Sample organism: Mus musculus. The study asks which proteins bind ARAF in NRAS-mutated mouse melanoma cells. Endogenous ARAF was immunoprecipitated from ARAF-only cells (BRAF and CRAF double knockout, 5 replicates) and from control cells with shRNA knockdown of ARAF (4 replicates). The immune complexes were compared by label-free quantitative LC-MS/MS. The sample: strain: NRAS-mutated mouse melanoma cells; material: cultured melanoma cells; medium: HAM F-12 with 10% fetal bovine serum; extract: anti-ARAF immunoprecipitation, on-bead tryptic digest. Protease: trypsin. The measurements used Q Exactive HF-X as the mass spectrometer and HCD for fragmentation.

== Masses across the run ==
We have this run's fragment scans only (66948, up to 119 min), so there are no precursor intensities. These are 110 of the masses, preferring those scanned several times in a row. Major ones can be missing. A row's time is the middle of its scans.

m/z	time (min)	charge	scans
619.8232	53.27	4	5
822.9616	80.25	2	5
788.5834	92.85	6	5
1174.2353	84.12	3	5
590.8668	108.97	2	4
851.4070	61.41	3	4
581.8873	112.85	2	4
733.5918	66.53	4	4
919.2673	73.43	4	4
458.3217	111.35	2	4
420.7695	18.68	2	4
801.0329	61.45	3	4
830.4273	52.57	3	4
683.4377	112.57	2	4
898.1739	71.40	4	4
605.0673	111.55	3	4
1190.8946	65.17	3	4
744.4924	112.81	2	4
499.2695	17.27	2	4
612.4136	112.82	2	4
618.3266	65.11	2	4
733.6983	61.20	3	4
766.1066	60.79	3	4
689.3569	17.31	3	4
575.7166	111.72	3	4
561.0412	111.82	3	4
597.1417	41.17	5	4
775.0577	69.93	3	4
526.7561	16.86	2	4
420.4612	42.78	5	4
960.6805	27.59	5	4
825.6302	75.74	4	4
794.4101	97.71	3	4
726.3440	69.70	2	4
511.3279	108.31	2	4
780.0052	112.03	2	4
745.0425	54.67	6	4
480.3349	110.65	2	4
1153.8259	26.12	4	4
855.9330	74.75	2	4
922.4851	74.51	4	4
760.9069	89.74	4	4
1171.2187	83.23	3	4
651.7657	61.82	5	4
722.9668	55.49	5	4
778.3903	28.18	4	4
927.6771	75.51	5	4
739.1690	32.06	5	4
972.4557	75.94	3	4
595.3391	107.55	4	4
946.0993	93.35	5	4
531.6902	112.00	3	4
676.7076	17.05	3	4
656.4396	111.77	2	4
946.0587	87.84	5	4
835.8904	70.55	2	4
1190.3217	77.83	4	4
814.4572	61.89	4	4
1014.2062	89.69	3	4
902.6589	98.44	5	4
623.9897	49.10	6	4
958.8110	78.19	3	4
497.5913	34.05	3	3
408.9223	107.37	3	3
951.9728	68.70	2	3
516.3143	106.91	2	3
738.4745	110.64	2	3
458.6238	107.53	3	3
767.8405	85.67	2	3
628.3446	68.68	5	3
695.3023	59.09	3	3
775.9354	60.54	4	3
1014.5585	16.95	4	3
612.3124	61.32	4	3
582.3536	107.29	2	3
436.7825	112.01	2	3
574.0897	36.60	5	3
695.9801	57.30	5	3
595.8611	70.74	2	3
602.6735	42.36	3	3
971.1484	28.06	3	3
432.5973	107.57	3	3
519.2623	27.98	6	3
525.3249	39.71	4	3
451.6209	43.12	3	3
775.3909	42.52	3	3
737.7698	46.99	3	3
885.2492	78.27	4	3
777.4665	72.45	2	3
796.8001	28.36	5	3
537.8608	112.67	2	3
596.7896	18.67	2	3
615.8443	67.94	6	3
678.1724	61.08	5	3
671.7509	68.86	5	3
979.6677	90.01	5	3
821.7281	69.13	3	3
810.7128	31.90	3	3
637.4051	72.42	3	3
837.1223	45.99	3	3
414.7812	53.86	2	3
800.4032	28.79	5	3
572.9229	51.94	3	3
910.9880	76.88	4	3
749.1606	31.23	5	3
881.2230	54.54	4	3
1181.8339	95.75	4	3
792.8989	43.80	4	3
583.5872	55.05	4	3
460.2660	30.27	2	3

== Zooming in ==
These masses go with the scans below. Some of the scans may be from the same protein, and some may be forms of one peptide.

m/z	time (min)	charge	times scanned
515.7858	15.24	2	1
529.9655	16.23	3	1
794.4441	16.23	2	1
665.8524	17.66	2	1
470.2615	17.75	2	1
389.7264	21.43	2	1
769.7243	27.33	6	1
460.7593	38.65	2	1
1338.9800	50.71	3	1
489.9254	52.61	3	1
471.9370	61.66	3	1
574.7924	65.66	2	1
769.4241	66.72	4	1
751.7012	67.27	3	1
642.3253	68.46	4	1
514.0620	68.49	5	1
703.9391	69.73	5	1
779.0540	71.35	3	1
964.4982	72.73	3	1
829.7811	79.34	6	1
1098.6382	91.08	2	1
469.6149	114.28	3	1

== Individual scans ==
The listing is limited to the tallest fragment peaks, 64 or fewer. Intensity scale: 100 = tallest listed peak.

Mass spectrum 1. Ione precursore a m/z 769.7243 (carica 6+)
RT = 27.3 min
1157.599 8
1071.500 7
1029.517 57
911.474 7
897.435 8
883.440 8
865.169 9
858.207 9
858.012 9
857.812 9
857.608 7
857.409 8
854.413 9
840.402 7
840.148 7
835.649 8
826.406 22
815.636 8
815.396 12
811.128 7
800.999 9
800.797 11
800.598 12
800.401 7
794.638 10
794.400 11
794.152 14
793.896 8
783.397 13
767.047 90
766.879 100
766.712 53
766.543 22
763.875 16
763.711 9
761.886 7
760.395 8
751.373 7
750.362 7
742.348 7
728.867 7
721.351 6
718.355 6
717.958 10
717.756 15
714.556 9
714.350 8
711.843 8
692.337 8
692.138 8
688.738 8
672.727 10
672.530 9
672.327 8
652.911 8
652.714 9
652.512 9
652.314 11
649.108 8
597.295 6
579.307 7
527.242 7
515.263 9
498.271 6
What it could be: not identified

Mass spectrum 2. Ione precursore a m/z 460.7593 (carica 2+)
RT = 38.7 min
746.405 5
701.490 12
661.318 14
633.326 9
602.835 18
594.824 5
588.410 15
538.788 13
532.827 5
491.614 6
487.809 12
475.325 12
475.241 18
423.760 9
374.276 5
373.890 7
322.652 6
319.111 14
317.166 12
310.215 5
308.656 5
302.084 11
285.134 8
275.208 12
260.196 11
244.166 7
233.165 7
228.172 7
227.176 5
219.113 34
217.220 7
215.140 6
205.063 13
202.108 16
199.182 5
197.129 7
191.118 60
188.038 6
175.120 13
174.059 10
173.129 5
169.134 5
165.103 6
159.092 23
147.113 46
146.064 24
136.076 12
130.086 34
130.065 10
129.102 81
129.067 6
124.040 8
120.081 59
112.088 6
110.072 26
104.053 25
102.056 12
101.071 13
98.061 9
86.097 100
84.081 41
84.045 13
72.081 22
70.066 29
What it could be:
- TLLM(+15.99)DALK - 0.90
Peak annotations:
* 84.081 = imm K-NH3
* 86.097 = imm L/I
* 104.053 = imm M
* 129.102 = y(1)-H2O
* 130.086 = y(1)-NH3
* 147.113 = y(1)
* 197.129 = b(2)-H2O
* 215.140 = b(2)
* 260.196 = y(2)
* 310.215 = b(3)-H2O
* 633.326 = a(6)
* 661.318 = b(6)

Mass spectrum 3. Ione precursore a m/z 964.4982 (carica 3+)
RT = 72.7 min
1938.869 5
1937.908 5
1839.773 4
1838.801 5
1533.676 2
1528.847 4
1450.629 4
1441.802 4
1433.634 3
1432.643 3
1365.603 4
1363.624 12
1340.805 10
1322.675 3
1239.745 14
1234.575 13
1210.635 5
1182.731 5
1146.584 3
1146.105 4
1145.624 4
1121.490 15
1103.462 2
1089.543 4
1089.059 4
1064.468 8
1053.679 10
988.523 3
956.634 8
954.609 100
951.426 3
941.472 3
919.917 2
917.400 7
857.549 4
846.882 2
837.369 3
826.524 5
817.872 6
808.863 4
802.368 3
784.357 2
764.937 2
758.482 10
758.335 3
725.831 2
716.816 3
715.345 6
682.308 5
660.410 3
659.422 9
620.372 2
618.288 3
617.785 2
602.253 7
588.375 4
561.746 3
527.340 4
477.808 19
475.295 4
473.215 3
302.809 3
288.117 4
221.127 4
What it could be:
- TFSHELSDFGLESTTGEVPVVAIRTAK - 0.99
Peak annotations:
* 221.127 = a(2)
* 288.117 = TGE internal
* 473.215 = b(4)
* 475.295 = y(4)
* 477.808 = y(9)++
* 527.340 = y(10)++
* 588.375 = y(5)
* 602.253 = b(5)
* 617.785 = b(11)++
* 618.288 = b(11)++ isotope
* 620.372 = y(12)++
* 659.422 = y(6)
* 682.308 = b(12)++
* 715.345 = b(6)
* 716.816 = b(13)-H2O++
* 725.831 = b(13)++
* 758.482 = y(7)
* 764.937 = y(15)++
* 784.357 = b(7)-H2O
* 802.368 = b(7)
* 817.872 = b(15)-H2O++
* 857.549 = y(8)
* 917.400 = b(8)
* 919.917 = b(17)++
* 954.609 = y(9)
* 1053.679 = y(10)
* 1064.468 = b(9)
* 1089.059 = y(21)++
* 1103.462 = b(10)-H2O
* 1121.490 = b(10)
* 1145.624 = y(22)++
* 1182.731 = y(11)
* 1234.575 = b(11)
* 1239.745 = y(12)
* 1340.805 = y(13)
* 1363.624 = b(12)
* 1432.643 = b(13)-H2O
* 1433.634 = b(13)-H2O isotope
* 1450.629 = b(13)
* 1528.847 = y(15)
* 1533.676 = b(14)-H2O
* 1838.801 = b(17)
* 1937.908 = b(18)

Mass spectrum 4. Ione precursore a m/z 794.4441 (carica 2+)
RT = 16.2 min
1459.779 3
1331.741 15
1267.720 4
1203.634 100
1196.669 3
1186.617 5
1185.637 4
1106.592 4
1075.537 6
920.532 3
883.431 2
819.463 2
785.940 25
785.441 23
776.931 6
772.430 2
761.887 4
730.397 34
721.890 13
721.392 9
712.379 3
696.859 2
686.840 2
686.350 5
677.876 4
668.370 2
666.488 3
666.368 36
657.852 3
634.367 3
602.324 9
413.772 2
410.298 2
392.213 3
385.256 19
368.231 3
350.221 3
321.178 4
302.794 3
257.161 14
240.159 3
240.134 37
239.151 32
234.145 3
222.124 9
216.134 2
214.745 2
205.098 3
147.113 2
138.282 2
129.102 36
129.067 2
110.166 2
What it could be:
- KQKPGETSRALASSK - 0.99
Peak annotations:
* 129.102 = y(1)-H2O
* 147.113 = y(1)
* 216.134 = y(2)-H2O
* 234.145 = y(2)
* 239.151 = b(2)-H2O
* 240.134 = b(2)-NH3
* 257.161 = b(2)
* 321.178 = y(3)
* 368.231 = b(3)-NH3
* 385.256 = b(3)
* 392.213 = y(4)
* 602.324 = y(12)++
* 634.367 = b(12)++
* 657.852 = y(13)-NH3++
* 666.368 = y(13)++
* 668.370 = b(6)
* 677.876 = b(13)++
* 712.379 = b(14)-H2O++
* 721.392 = b(14)++
* 721.890 = y(14)-NH3++
* 730.397 = y(14)++
* 785.441 = p-H2O++
* 785.940 = p-NH3++
* 819.463 = y(8)
* 920.532 = y(9)
* 1106.592 = y(11)
* 1185.637 = y(12)-H2O
* 1186.617 = y(12)-NH3
* 1196.669 = b(11)
* 1203.634 = y(12)
* 1267.720 = b(12)
* 1331.741 = y(13)
* 1459.779 = y(14)

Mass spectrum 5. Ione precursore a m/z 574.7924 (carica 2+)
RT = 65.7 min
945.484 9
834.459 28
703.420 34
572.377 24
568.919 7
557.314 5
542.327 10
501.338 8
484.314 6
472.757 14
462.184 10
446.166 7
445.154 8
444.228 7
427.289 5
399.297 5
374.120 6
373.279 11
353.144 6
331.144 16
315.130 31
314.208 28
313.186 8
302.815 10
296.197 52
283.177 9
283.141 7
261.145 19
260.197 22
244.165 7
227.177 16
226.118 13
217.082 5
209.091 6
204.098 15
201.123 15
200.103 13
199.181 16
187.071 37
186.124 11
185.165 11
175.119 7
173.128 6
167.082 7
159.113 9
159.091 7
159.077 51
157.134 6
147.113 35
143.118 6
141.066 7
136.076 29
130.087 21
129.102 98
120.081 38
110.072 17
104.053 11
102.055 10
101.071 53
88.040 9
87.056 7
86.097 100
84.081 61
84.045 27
What it could be:
- DAQMMAQILK - 0.99
Peak annotations:
* 84.045 = imm Q-NH3
* 84.081 = imm K-NH3
* 86.097 = imm L/I
* 88.040 = a(1)
* 101.071 = imm Q
* 104.053 = imm M
* 129.102 = y(1)-H2O
* 130.087 = y(1)-NH3
* 147.113 = y(1)
* 159.077 = a(2)
* 187.071 = b(2)
* 260.197 = y(2)
* 313.186 = AQI internal
* 315.130 = b(3)
* 331.144 = AQM internal
* 373.279 = y(3)
* 444.228 = MAQI internal
* 446.166 = b(4)
* 462.184 = AQMM internal
* 484.314 = y(4)-NH3
* 501.338 = y(4)
* 572.377 = y(5)
* 703.420 = y(6)
* 834.459 = y(7)
* 945.484 = y(8)-NH3

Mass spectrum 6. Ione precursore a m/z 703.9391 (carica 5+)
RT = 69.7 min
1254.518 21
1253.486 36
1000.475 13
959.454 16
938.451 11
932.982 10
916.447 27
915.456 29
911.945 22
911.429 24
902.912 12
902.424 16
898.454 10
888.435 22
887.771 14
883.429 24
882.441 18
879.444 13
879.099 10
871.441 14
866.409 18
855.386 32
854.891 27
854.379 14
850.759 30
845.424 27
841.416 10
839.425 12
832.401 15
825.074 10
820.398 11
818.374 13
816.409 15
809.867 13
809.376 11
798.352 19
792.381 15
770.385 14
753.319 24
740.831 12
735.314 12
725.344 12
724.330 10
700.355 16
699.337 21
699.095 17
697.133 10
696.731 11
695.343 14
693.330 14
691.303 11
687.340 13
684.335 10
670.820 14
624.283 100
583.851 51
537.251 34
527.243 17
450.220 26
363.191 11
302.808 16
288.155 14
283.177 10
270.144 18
What it could be: none found

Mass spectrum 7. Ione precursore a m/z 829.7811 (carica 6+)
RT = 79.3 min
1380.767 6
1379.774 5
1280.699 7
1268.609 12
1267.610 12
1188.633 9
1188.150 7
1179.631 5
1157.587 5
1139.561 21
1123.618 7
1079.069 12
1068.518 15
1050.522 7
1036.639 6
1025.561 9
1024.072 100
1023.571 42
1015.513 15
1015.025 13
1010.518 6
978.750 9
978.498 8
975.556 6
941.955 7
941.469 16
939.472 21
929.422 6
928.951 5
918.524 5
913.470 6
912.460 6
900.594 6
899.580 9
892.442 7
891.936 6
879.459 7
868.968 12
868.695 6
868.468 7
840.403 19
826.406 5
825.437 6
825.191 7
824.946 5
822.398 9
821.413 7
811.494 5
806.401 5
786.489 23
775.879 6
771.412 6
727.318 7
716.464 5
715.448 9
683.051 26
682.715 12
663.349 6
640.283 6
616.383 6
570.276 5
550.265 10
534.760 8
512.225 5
What it could be: no reliable match

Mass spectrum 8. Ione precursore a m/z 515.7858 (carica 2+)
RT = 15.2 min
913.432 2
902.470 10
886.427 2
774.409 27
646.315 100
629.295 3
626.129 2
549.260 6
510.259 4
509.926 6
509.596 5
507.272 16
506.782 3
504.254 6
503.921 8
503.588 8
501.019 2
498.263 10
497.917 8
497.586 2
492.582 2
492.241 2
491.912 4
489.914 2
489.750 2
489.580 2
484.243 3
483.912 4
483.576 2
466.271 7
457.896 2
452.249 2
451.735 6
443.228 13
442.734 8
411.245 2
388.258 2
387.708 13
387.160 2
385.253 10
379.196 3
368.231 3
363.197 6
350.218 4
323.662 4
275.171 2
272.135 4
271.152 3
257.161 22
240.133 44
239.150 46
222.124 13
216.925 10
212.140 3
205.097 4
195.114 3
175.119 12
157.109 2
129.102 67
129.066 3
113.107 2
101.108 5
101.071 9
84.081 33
Compared with scan 4, this peptide measures about 557.32 Da lighter. The peaks in common include scan 4's b(2) and b(3). Shifted by that mass, divided by the ion's charge: scan 4's y(12) to 646.315 (y(6) here), y(12)++ to 323.662 (y(6)++ here), y(13) to 774.409 (y(7) here), y(13)++ to 387.708 (y(7)++ here), y(14) to 902.470 (y(8) here).
What it could be:
- KQKPGETSR - 0.99
Peak annotations:
* 84.081 = imm K-NH3
* 101.071 = imm Q
* 101.108 = a(1)
* 157.109 = y(1)-H2O
* 175.119 = y(1)
* 239.150 = b(2)-H2O
* 240.133 = b(2)-NH3
* 257.161 = b(2)
* 323.662 = y(6)++
* 363.197 = y(3)
* 368.231 = b(3)-NH3
* 379.196 = y(7)-NH3++
* 385.253 = b(3)
* 387.708 = y(7)++
* 442.734 = y(8)-H2O++
* 443.228 = y(8)-NH3++
* 451.735 = y(8)++
* 492.241 = y(4)
* 506.782 = p-H2O++
* 507.272 = p-NH3++
* 549.260 = y(5)
* 629.295 = y(6)-NH3
* 646.315 = y(6)
* 774.409 = y(7)
* 902.470 = y(8)

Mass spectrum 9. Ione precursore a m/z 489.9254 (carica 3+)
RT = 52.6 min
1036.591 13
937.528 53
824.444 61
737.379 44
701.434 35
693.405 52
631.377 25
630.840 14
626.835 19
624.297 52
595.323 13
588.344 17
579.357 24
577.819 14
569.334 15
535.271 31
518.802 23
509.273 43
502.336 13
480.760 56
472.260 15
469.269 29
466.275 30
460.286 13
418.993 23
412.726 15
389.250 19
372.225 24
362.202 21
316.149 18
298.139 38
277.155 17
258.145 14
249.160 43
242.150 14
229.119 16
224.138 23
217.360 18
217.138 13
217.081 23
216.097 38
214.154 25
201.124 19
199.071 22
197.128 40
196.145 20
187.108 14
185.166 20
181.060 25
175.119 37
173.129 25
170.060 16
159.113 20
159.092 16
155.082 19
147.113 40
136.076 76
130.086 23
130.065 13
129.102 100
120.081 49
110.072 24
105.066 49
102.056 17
What it could be:
- SQDTVLMNLYKR - 0.99
Peak annotations:
* 136.076 = imm Y
* 175.119 = y(1)
* 199.071 = b(2)-NH3
* 216.097 = b(2)
* 298.139 = DTV-H2O internal
* 316.149 = DTV internal
* 412.726 = y(6)++
* 466.275 = y(3)
* 469.269 = y(7)++
* 472.260 = LMNL internal
* 518.802 = y(8)++
* 569.334 = y(9)++
* 579.357 = y(4)
* 626.835 = y(10)++
* 693.405 = y(5)
* 824.444 = y(6)
* 937.528 = y(7)
* 1036.591 = y(8)

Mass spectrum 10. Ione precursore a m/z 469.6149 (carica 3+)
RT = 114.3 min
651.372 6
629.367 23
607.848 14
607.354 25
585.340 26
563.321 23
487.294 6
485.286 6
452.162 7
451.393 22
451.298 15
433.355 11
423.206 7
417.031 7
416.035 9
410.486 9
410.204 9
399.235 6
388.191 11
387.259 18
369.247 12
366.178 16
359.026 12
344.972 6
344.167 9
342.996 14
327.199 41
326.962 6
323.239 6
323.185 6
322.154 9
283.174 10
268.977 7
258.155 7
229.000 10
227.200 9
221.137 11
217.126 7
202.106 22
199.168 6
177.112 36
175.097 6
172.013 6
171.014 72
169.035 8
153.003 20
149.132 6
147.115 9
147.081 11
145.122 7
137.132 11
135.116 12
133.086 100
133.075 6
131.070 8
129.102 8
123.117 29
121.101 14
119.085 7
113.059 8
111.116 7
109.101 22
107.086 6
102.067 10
What it could be: unassigned

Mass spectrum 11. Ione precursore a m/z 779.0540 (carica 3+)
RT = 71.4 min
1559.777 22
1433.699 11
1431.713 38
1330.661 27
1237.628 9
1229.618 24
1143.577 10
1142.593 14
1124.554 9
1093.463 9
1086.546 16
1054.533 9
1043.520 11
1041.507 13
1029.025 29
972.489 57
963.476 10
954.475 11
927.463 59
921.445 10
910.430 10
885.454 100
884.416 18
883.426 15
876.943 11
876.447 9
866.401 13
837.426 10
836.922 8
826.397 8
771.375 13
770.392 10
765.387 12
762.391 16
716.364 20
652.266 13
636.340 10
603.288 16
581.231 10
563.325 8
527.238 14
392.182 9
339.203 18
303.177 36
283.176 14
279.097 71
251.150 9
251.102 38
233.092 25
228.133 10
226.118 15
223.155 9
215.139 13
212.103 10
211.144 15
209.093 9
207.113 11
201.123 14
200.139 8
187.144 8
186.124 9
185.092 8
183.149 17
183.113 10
What it could be:
- YDLSSPIQTTSTLYERGFEK - 0.99
Peak annotations:
* 183.113 = LS-H2O internal
* 183.149 = PI-CO internal
* 185.092 = SP internal
* 187.144 = TL-CO internal
* 201.123 = LS internal
* 211.144 = PI internal
* 215.139 = TL internal
* 251.102 = a(2)
* 279.097 = b(2)
* 339.203 = PIQ internal
* 392.182 = b(3)
* 636.340 = y(5)
* 716.364 = y(12)++
* 765.387 = y(6)
* 771.375 = y(13)-H2O++
* 836.922 = y(14)++
* 837.426 = y(14)++ isotope
* 876.447 = y(15)-H2O++
* 876.943 = y(15)-NH3++
* 885.454 = y(15)++
* 910.430 = y(7)-H2O
* 963.476 = y(17)-H2O++
* 972.489 = y(17)++
* 1029.025 = y(18)++
* 1086.546 = y(19)++
* 1124.554 = y(9)-H2O
* 1142.593 = y(9)
* 1229.618 = y(10)
* 1330.661 = y(11)
* 1431.713 = y(12)
* 1559.777 = y(13)

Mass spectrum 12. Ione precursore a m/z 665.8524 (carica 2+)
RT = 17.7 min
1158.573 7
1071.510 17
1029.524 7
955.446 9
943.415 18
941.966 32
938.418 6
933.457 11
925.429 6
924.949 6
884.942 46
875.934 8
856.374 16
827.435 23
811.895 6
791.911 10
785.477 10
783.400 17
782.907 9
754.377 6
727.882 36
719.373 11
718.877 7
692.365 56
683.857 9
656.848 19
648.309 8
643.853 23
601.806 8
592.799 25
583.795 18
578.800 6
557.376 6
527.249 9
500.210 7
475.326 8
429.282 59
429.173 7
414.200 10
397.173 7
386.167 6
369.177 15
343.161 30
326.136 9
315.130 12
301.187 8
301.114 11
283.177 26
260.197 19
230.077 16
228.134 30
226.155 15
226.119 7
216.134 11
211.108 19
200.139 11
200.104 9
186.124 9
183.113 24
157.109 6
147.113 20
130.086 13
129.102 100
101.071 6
What it could be:
- RQPEESESKLK - 0.90
Peak annotations:
* 101.071 = imm Q
* 129.102 = y(1)-H2O
* 130.086 = y(1)-NH3
* 147.113 = y(1)
* 260.197 = y(2)
* 475.326 = y(4)
* 527.249 = b(9)-H2O++
* 578.800 = y(10)-H2O++
* 583.795 = b(10)-H2O++
* 592.799 = b(10)++
* 656.848 = p-H2O++
* 856.374 = b(7)
* 943.415 = b(8)
* 1071.510 = b(9)

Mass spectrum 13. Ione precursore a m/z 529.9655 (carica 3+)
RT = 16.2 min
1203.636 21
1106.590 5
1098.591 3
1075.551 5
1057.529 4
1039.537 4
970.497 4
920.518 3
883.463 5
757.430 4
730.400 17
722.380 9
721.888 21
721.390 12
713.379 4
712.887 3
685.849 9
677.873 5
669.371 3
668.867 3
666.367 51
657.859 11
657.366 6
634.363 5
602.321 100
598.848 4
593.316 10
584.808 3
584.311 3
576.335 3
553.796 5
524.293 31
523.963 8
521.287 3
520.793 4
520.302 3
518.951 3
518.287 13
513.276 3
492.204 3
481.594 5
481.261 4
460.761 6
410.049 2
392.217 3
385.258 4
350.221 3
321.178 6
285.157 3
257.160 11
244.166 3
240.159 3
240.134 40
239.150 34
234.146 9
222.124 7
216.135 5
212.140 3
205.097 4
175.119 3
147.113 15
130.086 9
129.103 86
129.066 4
Same neutral mass as scan 4, in a different charge state and at about the same time. Recurring here: scan 4's y(3), y(4), y(9), y(11), y(12), y(12)++, y(13)++ and y(14)++.
What it could be:
- KQKPGETSRALASSK - 0.99
Peak annotations:
* 129.103 = y(1)-H2O
* 130.086 = y(1)-NH3
* 147.113 = y(1)
* 216.135 = y(2)-H2O
* 234.146 = y(2)
* 239.150 = b(2)-H2O
* 240.134 = b(2)-NH3
* 257.160 = b(2)
* 321.178 = y(3)
* 385.258 = b(3)
* 392.217 = y(4)
* 460.761 = y(9)++
* 523.963 = p-H2O+++
* 524.293 = p-NH3+++
* 553.796 = y(11)++
* 576.335 = y(6)
* 593.316 = y(12)-H2O++
* 598.848 = b(11)++
* 602.321 = y(12)++
* 634.363 = b(12)++
* 657.366 = y(13)-H2O++
* 657.859 = y(13)-NH3++
* 666.367 = y(13)++
* 668.867 = b(13)-H2O++
* 669.371 = b(13)-NH3++
* 677.873 = b(13)++
* 712.887 = b(14)-NH3++
* 721.390 = b(14)++
* 721.888 = y(14)-NH3++
* 730.400 = y(14)++
* 920.518 = y(9)
* 1106.590 = y(11)
* 1203.636 = y(12)

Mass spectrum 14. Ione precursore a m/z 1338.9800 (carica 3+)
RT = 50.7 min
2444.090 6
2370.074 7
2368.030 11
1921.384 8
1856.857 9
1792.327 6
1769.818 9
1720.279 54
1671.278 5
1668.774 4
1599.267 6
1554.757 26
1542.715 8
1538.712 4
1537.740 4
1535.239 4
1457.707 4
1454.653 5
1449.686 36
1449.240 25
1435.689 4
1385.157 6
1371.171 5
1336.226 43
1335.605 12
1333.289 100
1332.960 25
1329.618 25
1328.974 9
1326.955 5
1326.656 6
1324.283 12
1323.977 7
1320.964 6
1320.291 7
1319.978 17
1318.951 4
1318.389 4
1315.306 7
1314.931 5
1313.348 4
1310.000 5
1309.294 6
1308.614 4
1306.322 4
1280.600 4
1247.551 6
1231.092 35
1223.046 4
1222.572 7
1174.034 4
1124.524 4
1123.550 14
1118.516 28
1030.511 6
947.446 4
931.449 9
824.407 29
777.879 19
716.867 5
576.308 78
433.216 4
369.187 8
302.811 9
What it could be:
- FREIQQELSSGRSEGQLNGETNPPIEGNQAGDTAASAR - 0.90
Peak annotations:
* 433.216 = b(3)
* 576.308 = y(6)
* 777.879 = y(16)++
* 824.407 = b(14)++
* 931.449 = b(7)
* 947.446 = y(10)
* 1030.511 = b(18)++
* 1118.516 = y(12)
* 1123.550 = b(20)++
* 1222.572 = b(22)-NH3++
* 1231.092 = b(22)++
* 1247.551 = y(13)
* 1332.960 = p-H2O+++
* 1333.289 = p-NH3+++
* 1457.707 = y(15)
* 1537.740 = y(16)-NH3
* 1542.715 = y(31)++
* 1554.757 = y(16)
* 1668.774 = y(17)
* 1671.278 = y(33)++
* 1720.279 = b(32)++
* 1769.818 = y(18)

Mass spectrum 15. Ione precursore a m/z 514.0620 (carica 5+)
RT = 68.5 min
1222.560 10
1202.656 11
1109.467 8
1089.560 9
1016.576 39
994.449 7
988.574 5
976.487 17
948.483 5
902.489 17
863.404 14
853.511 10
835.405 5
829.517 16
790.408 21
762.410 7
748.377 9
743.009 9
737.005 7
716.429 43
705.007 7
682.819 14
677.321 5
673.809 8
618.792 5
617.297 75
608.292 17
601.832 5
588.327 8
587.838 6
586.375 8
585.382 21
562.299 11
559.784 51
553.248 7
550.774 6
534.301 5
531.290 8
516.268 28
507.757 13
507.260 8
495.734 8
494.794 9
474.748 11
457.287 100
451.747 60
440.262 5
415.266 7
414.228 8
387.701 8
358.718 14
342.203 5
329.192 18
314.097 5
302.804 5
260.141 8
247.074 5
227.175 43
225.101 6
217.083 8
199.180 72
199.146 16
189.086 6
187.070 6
What it could be:
- ILIDIREYWMDSEGEMKPGRK - 0.99
Peak annotations:
* 187.070 = EG internal
* 189.086 = SE-CO internal
* 199.180 = a(2)
* 217.083 = SE internal
* 227.175 = b(2)
* 247.074 = MD internal
* 260.141 = MK internal
* 342.203 = LID internal
* 358.718 = y(6)++
* 414.228 = y(7)-H2O++
* 440.262 = y(4)-NH3
* 451.747 = y(8)++
* 457.287 = y(4)
* 507.260 = y(9)-H2O++
* 507.757 = y(9)-NH3++
* 516.268 = y(9)++
* 550.774 = y(10)-H2O++
* 559.784 = y(10)++
* 562.299 = IREY internal
* 585.382 = y(5)
* 601.832 = b(9)++
* 608.292 = y(11)-H2O++
* 617.297 = y(11)++
* 673.809 = y(12)-H2O++
* 682.819 = y(12)++
* 716.429 = y(6)
* 743.009 = y(18)+++
* 853.511 = b(7)
* 902.489 = y(8)
* 1016.576 = b(8)
* 1202.656 = b(9)

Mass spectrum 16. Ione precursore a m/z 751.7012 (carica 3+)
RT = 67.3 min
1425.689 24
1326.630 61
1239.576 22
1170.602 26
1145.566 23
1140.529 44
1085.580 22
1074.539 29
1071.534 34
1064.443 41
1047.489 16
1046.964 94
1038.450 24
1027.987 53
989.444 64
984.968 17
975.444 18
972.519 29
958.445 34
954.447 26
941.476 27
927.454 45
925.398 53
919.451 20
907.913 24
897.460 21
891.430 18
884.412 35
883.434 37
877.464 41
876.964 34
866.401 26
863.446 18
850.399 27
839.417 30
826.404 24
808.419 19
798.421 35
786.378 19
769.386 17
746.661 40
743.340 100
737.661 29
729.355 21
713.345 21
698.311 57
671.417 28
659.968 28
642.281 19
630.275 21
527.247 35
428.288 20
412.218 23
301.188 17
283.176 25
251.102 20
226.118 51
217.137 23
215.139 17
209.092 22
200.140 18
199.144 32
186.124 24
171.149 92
What it could be:
- VVSGGEEGLVSVWDYRMNQK - 0.90
Peak annotations:
* 171.149 = a(2)
* 199.144 = b(2)
* 713.345 = y(11)++
* 839.417 = y(6)
* 927.454 = y(15)++
* 954.447 = y(7)
* 1027.987 = y(18)++
* 1140.529 = y(8)
* 1239.576 = y(9)
* 1326.630 = y(10)
* 1425.689 = y(11)

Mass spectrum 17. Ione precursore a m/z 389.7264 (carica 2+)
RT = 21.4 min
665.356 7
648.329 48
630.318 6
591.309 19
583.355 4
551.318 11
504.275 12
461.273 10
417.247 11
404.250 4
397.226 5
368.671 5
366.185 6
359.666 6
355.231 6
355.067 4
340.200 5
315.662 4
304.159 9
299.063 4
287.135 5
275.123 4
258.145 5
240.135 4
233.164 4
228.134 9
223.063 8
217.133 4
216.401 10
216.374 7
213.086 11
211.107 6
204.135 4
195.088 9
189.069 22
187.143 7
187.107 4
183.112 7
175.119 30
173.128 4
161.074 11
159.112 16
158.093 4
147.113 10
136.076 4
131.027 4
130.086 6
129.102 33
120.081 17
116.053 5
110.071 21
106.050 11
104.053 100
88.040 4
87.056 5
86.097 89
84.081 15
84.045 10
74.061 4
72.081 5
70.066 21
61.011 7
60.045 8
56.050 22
What it could be:
- LNYLAGK - 0.70
Peak annotations:
* 84.081 = imm K-NH3
* 86.097 = imm L/I
* 87.056 = imm N
* 129.102 = y(1)-H2O
* 130.086 = y(1)-NH3
* 136.076 = imm Y
* 147.113 = y(1)
* 187.107 = y(2)-NH3
* 204.135 = y(2)
* 211.107 = b(2)-NH3
* 228.134 = b(2)
* 258.145 = y(3)-NH3
* 504.275 = b(4)
* 551.318 = y(5)
* 648.329 = y(6)-NH3
* 665.356 = y(6)

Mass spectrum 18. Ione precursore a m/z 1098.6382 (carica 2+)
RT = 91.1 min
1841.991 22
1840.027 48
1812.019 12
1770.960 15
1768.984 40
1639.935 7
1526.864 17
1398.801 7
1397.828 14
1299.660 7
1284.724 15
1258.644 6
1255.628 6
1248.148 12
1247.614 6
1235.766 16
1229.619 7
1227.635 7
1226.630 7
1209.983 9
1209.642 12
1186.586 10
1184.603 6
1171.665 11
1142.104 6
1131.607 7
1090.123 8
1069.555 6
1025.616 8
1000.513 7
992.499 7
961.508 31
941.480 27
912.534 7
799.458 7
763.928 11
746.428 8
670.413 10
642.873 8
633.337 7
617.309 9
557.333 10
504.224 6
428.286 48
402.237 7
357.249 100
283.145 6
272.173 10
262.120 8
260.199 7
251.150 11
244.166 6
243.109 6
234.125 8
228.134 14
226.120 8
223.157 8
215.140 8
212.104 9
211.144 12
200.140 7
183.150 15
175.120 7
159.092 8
What it could be:
- SREIFLSQPILLELEAPLK - 0.99
Peak annotations:
* 183.150 = PI-CO internal
* 211.144 = PI internal
* 226.120 = QP internal
* 260.199 = y(2)
* 357.249 = y(3)
* 428.286 = y(4)
* 557.333 = y(5)
* 633.337 = b(5)
* 642.873 = b(11)++
* 670.413 = y(6)
* 746.428 = b(6)
* 763.928 = b(13)++
* 799.458 = y(7)
* 912.534 = y(8)
* 961.508 = b(8)
* 1025.616 = y(9)
* 1090.123 = p-NH3++
* 1171.665 = b(10)
* 1235.766 = y(11)
* 1284.724 = b(11)
* 1397.828 = b(12)
* 1526.864 = b(13)
* 1639.935 = b(14)
* 1768.984 = b(15)
* 1812.019 = a(16)
* 1840.027 = b(16)

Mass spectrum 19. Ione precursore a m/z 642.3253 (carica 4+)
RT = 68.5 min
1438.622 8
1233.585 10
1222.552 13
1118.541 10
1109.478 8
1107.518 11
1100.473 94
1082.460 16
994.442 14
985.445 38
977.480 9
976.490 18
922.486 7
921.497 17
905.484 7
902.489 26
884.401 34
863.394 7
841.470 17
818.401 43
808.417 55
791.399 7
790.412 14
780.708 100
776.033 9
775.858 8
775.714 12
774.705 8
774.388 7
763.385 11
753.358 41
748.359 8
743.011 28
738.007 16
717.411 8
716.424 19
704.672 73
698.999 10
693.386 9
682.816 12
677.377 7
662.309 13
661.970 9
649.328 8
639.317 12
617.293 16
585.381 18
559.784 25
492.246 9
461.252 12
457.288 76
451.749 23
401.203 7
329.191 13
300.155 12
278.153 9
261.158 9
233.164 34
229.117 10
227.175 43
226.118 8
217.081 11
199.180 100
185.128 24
Same neutral mass as scan 15, at another charge and at about the same time. Shared peaks include that scan's y(5), y(6), y(8), y(8)++, y(10)++, y(11)++, y(12)++ and y(18)+++.
What it could be:
- ILIDIREYWMDSEGEMKPGRK - 0.99
Peak annotations:
* 199.180 = a(2)
* 217.081 = SE internal
* 227.175 = b(2)
* 229.117 = ID internal
* 451.749 = y(8)++
* 457.288 = y(4)
* 559.784 = y(10)++
* 585.381 = y(5)
* 617.293 = y(11)++
* 682.816 = y(12)++
* 704.672 = y(17)+++
* 716.424 = y(6)
* 743.011 = y(18)+++
* 775.858 = y(13)++
* 780.708 = y(19)+++
* 818.401 = y(20)+++
* 902.489 = y(8)
* 1233.585 = y(11)
Looks chimeric with: ALDTMNFDVMK, 2+, precursor 642.80. Ions: b(2) 185.128, y(2) 278.153, b(3) 300.155, b(4) 401.203, y(4) 492.246, y(5) 639.317, y(6) 753.358, y(7) 884.401, y(8) 985.445, y(9) 1100.473

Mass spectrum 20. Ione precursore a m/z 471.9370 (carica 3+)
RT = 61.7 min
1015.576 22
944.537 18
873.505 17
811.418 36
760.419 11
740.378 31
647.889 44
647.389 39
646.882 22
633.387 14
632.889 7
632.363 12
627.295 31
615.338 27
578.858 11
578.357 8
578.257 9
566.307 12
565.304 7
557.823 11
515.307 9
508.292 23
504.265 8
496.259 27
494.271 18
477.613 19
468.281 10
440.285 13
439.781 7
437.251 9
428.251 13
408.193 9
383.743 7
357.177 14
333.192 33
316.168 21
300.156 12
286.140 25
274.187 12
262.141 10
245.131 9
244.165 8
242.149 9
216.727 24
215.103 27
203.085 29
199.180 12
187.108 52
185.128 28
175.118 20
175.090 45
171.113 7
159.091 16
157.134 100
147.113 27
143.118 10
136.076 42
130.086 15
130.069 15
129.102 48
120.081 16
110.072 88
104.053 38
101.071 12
What it could be:
- ALDVAALQKELDK - 0.99
Peak annotations:
* 101.071 = imm Q
* 129.102 = y(1)-H2O
* 130.086 = y(1)-NH3
* 147.113 = y(1)
* 157.134 = a(2)
* 185.128 = b(2)
* 242.149 = VAA internal
* 262.141 = y(2)
* 286.140 = DVA internal
* 300.156 = b(3)
* 357.177 = DVAA internal
* 428.251 = y(7)-H2O++
* 437.251 = y(7)++
* 504.265 = y(4)
* 508.292 = y(9)++
* 557.823 = y(10)++
* 615.338 = y(11)++
* 632.363 = y(5)
* 760.419 = y(6)
* 873.505 = y(7)
* 944.537 = y(8)
* 1015.576 = y(9)
Looks chimeric with: MAIMYWK, 2+, precursor 471.73. Ions: b(2) 203.085, b(3) 316.168, y(2) 333.192, y(4) 627.295, y(5) 740.378, y(6) 811.418

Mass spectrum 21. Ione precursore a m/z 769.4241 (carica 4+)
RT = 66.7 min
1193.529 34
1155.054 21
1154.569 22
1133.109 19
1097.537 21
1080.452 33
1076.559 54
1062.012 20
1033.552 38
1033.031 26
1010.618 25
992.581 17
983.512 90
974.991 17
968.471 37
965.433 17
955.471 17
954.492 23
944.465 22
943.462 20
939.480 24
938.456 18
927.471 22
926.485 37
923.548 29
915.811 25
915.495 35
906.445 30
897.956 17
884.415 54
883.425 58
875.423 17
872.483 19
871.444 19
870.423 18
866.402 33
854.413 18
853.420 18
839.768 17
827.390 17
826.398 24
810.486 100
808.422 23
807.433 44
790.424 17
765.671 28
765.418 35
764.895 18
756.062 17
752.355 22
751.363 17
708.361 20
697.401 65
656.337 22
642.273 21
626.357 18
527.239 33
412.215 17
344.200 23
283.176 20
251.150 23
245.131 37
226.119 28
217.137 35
What it could be:
- ALRLGDAILSVNGTDLRQATHDQAVQALK - 0.90
Peak annotations:
* 626.357 = b(6)
* 697.401 = b(7)
* 810.486 = b(8)
* 839.768 = b(24)+++
* 872.483 = y(8)
* 915.495 = b(26)+++
* 926.485 = y(17)++
* 974.991 = y(18)-NH3++
* 983.512 = y(18)++
* 992.581 = b(10)-H2O
* 1010.618 = b(10)
* 1033.031 = y(19)++
* 1033.552 = b(20)++
* 1076.559 = y(20)++
* 1133.109 = y(21)++

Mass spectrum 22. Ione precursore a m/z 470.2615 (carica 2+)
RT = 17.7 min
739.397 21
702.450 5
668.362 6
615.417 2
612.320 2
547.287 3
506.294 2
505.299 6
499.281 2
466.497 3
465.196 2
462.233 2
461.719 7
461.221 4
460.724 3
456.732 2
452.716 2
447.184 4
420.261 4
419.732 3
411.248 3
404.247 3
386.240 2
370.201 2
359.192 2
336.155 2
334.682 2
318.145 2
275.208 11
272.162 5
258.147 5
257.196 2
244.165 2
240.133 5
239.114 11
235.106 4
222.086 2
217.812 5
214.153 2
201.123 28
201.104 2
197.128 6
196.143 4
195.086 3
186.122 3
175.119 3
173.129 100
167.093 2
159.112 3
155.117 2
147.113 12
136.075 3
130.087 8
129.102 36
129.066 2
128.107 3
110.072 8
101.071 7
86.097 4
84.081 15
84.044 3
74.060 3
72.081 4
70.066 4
What it could be:
- TVAYTEKK - 0.99
Peak annotations:
* 72.081 = imm V
* 74.060 = a(1)
* 84.044 = imm E-H2O
* 84.081 = imm K-NH3
* 129.102 = y(1)-H2O
* 130.087 = y(1)-NH3
* 136.075 = imm Y
* 147.113 = y(1)
* 173.129 = a(2)
* 201.123 = b(2)
* 235.106 = AY internal
* 240.133 = EK-H2O internal
* 244.165 = a(3)
* 257.196 = y(2)-H2O
* 258.147 = EK internal
* 272.162 = b(3)
* 275.208 = y(2)
* 318.145 = AYT-H2O internal
* 334.682 = y(5)++
* 336.155 = AYT internal
* 359.192 = TEK internal
* 370.201 = y(6)++
* 386.240 = y(3)-H2O
* 404.247 = y(3)
* 419.732 = y(7)++
* 465.196 = AYTE internal
* 505.299 = y(4)
* 668.362 = y(5)
* 739.397 = y(6)

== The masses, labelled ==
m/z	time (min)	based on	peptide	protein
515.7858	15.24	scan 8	KQKPGETSR	Sub1
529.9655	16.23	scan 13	KQKPGETSRALASSK	Sub1
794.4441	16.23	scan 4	KQKPGETSRALASSK	Sub1
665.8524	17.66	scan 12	RQPEESESKLK	Son
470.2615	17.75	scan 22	TVAYTEKK	Pdia3
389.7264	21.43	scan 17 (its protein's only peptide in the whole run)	LNYLAGK (uncertain)	Ahrr, if the peptide is right (rests on one peptide)
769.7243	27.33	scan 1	unknown	-
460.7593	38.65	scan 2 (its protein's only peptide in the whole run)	TLLM(+15.99)DALK	Mettl16 (rests on one peptide)
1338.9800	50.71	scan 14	FREIQQELSSGRSEGQLNGETNPPIEGNQAGDTAASAR	Son
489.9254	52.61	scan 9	SQDTVLMNLYKR	Tsr1
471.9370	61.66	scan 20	ALDVAALQKELDK	Tmem214
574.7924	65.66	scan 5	DAQMMAQILK	Taf9
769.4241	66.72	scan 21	ALRLGDAILSVNGTDLRQATHDQAVQALK	Sntb2
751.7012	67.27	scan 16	VVSGGEEGLVSVWDYRMNQK	Fbxw8
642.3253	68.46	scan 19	ILIDIREYWMDSEGEMKPGRK	Sub1
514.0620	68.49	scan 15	ILIDIREYWMDSEGEMKPGRK	Sub1
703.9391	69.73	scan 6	unknown	-
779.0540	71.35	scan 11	YDLSSPIQTTSTLYERGFEK	Tmem214
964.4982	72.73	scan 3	TFSHELSDFGLESTTGEVPVVAIRTAK	Pdia3
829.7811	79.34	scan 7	unknown	-
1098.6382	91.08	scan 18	SREIFLSQPILLELEAPLK	Ppp1ca (or a close relative)
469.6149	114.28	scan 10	unknown	-

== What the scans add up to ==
- Scans 3 and 22: 2 peptides of Protein disulfide-isomerase A3 (Pdia3, P27773). These scans cover residues 219-226 and 306-332 of its 505 residues.
- Scans 4, 8, 13, 15 and 19: 3 peptides of Activated RNA polymerase II transcriptional coactivator p15 (Sub1, P11031). These scans cover residues 39-53 and 81-101 of its 127 residues.
- Scans 11 and 20: 2 peptides of Transmembrane protein 214 (Tmem214, Q8BM55). These scans cover residues 47-66 and 117-129 of its 687 residues.
- Scans 12 and 14: 2 peptides of Protein SON (Son, Q9QX47). These scans cover residues 17-54 and 131-141 of its 2444 residues.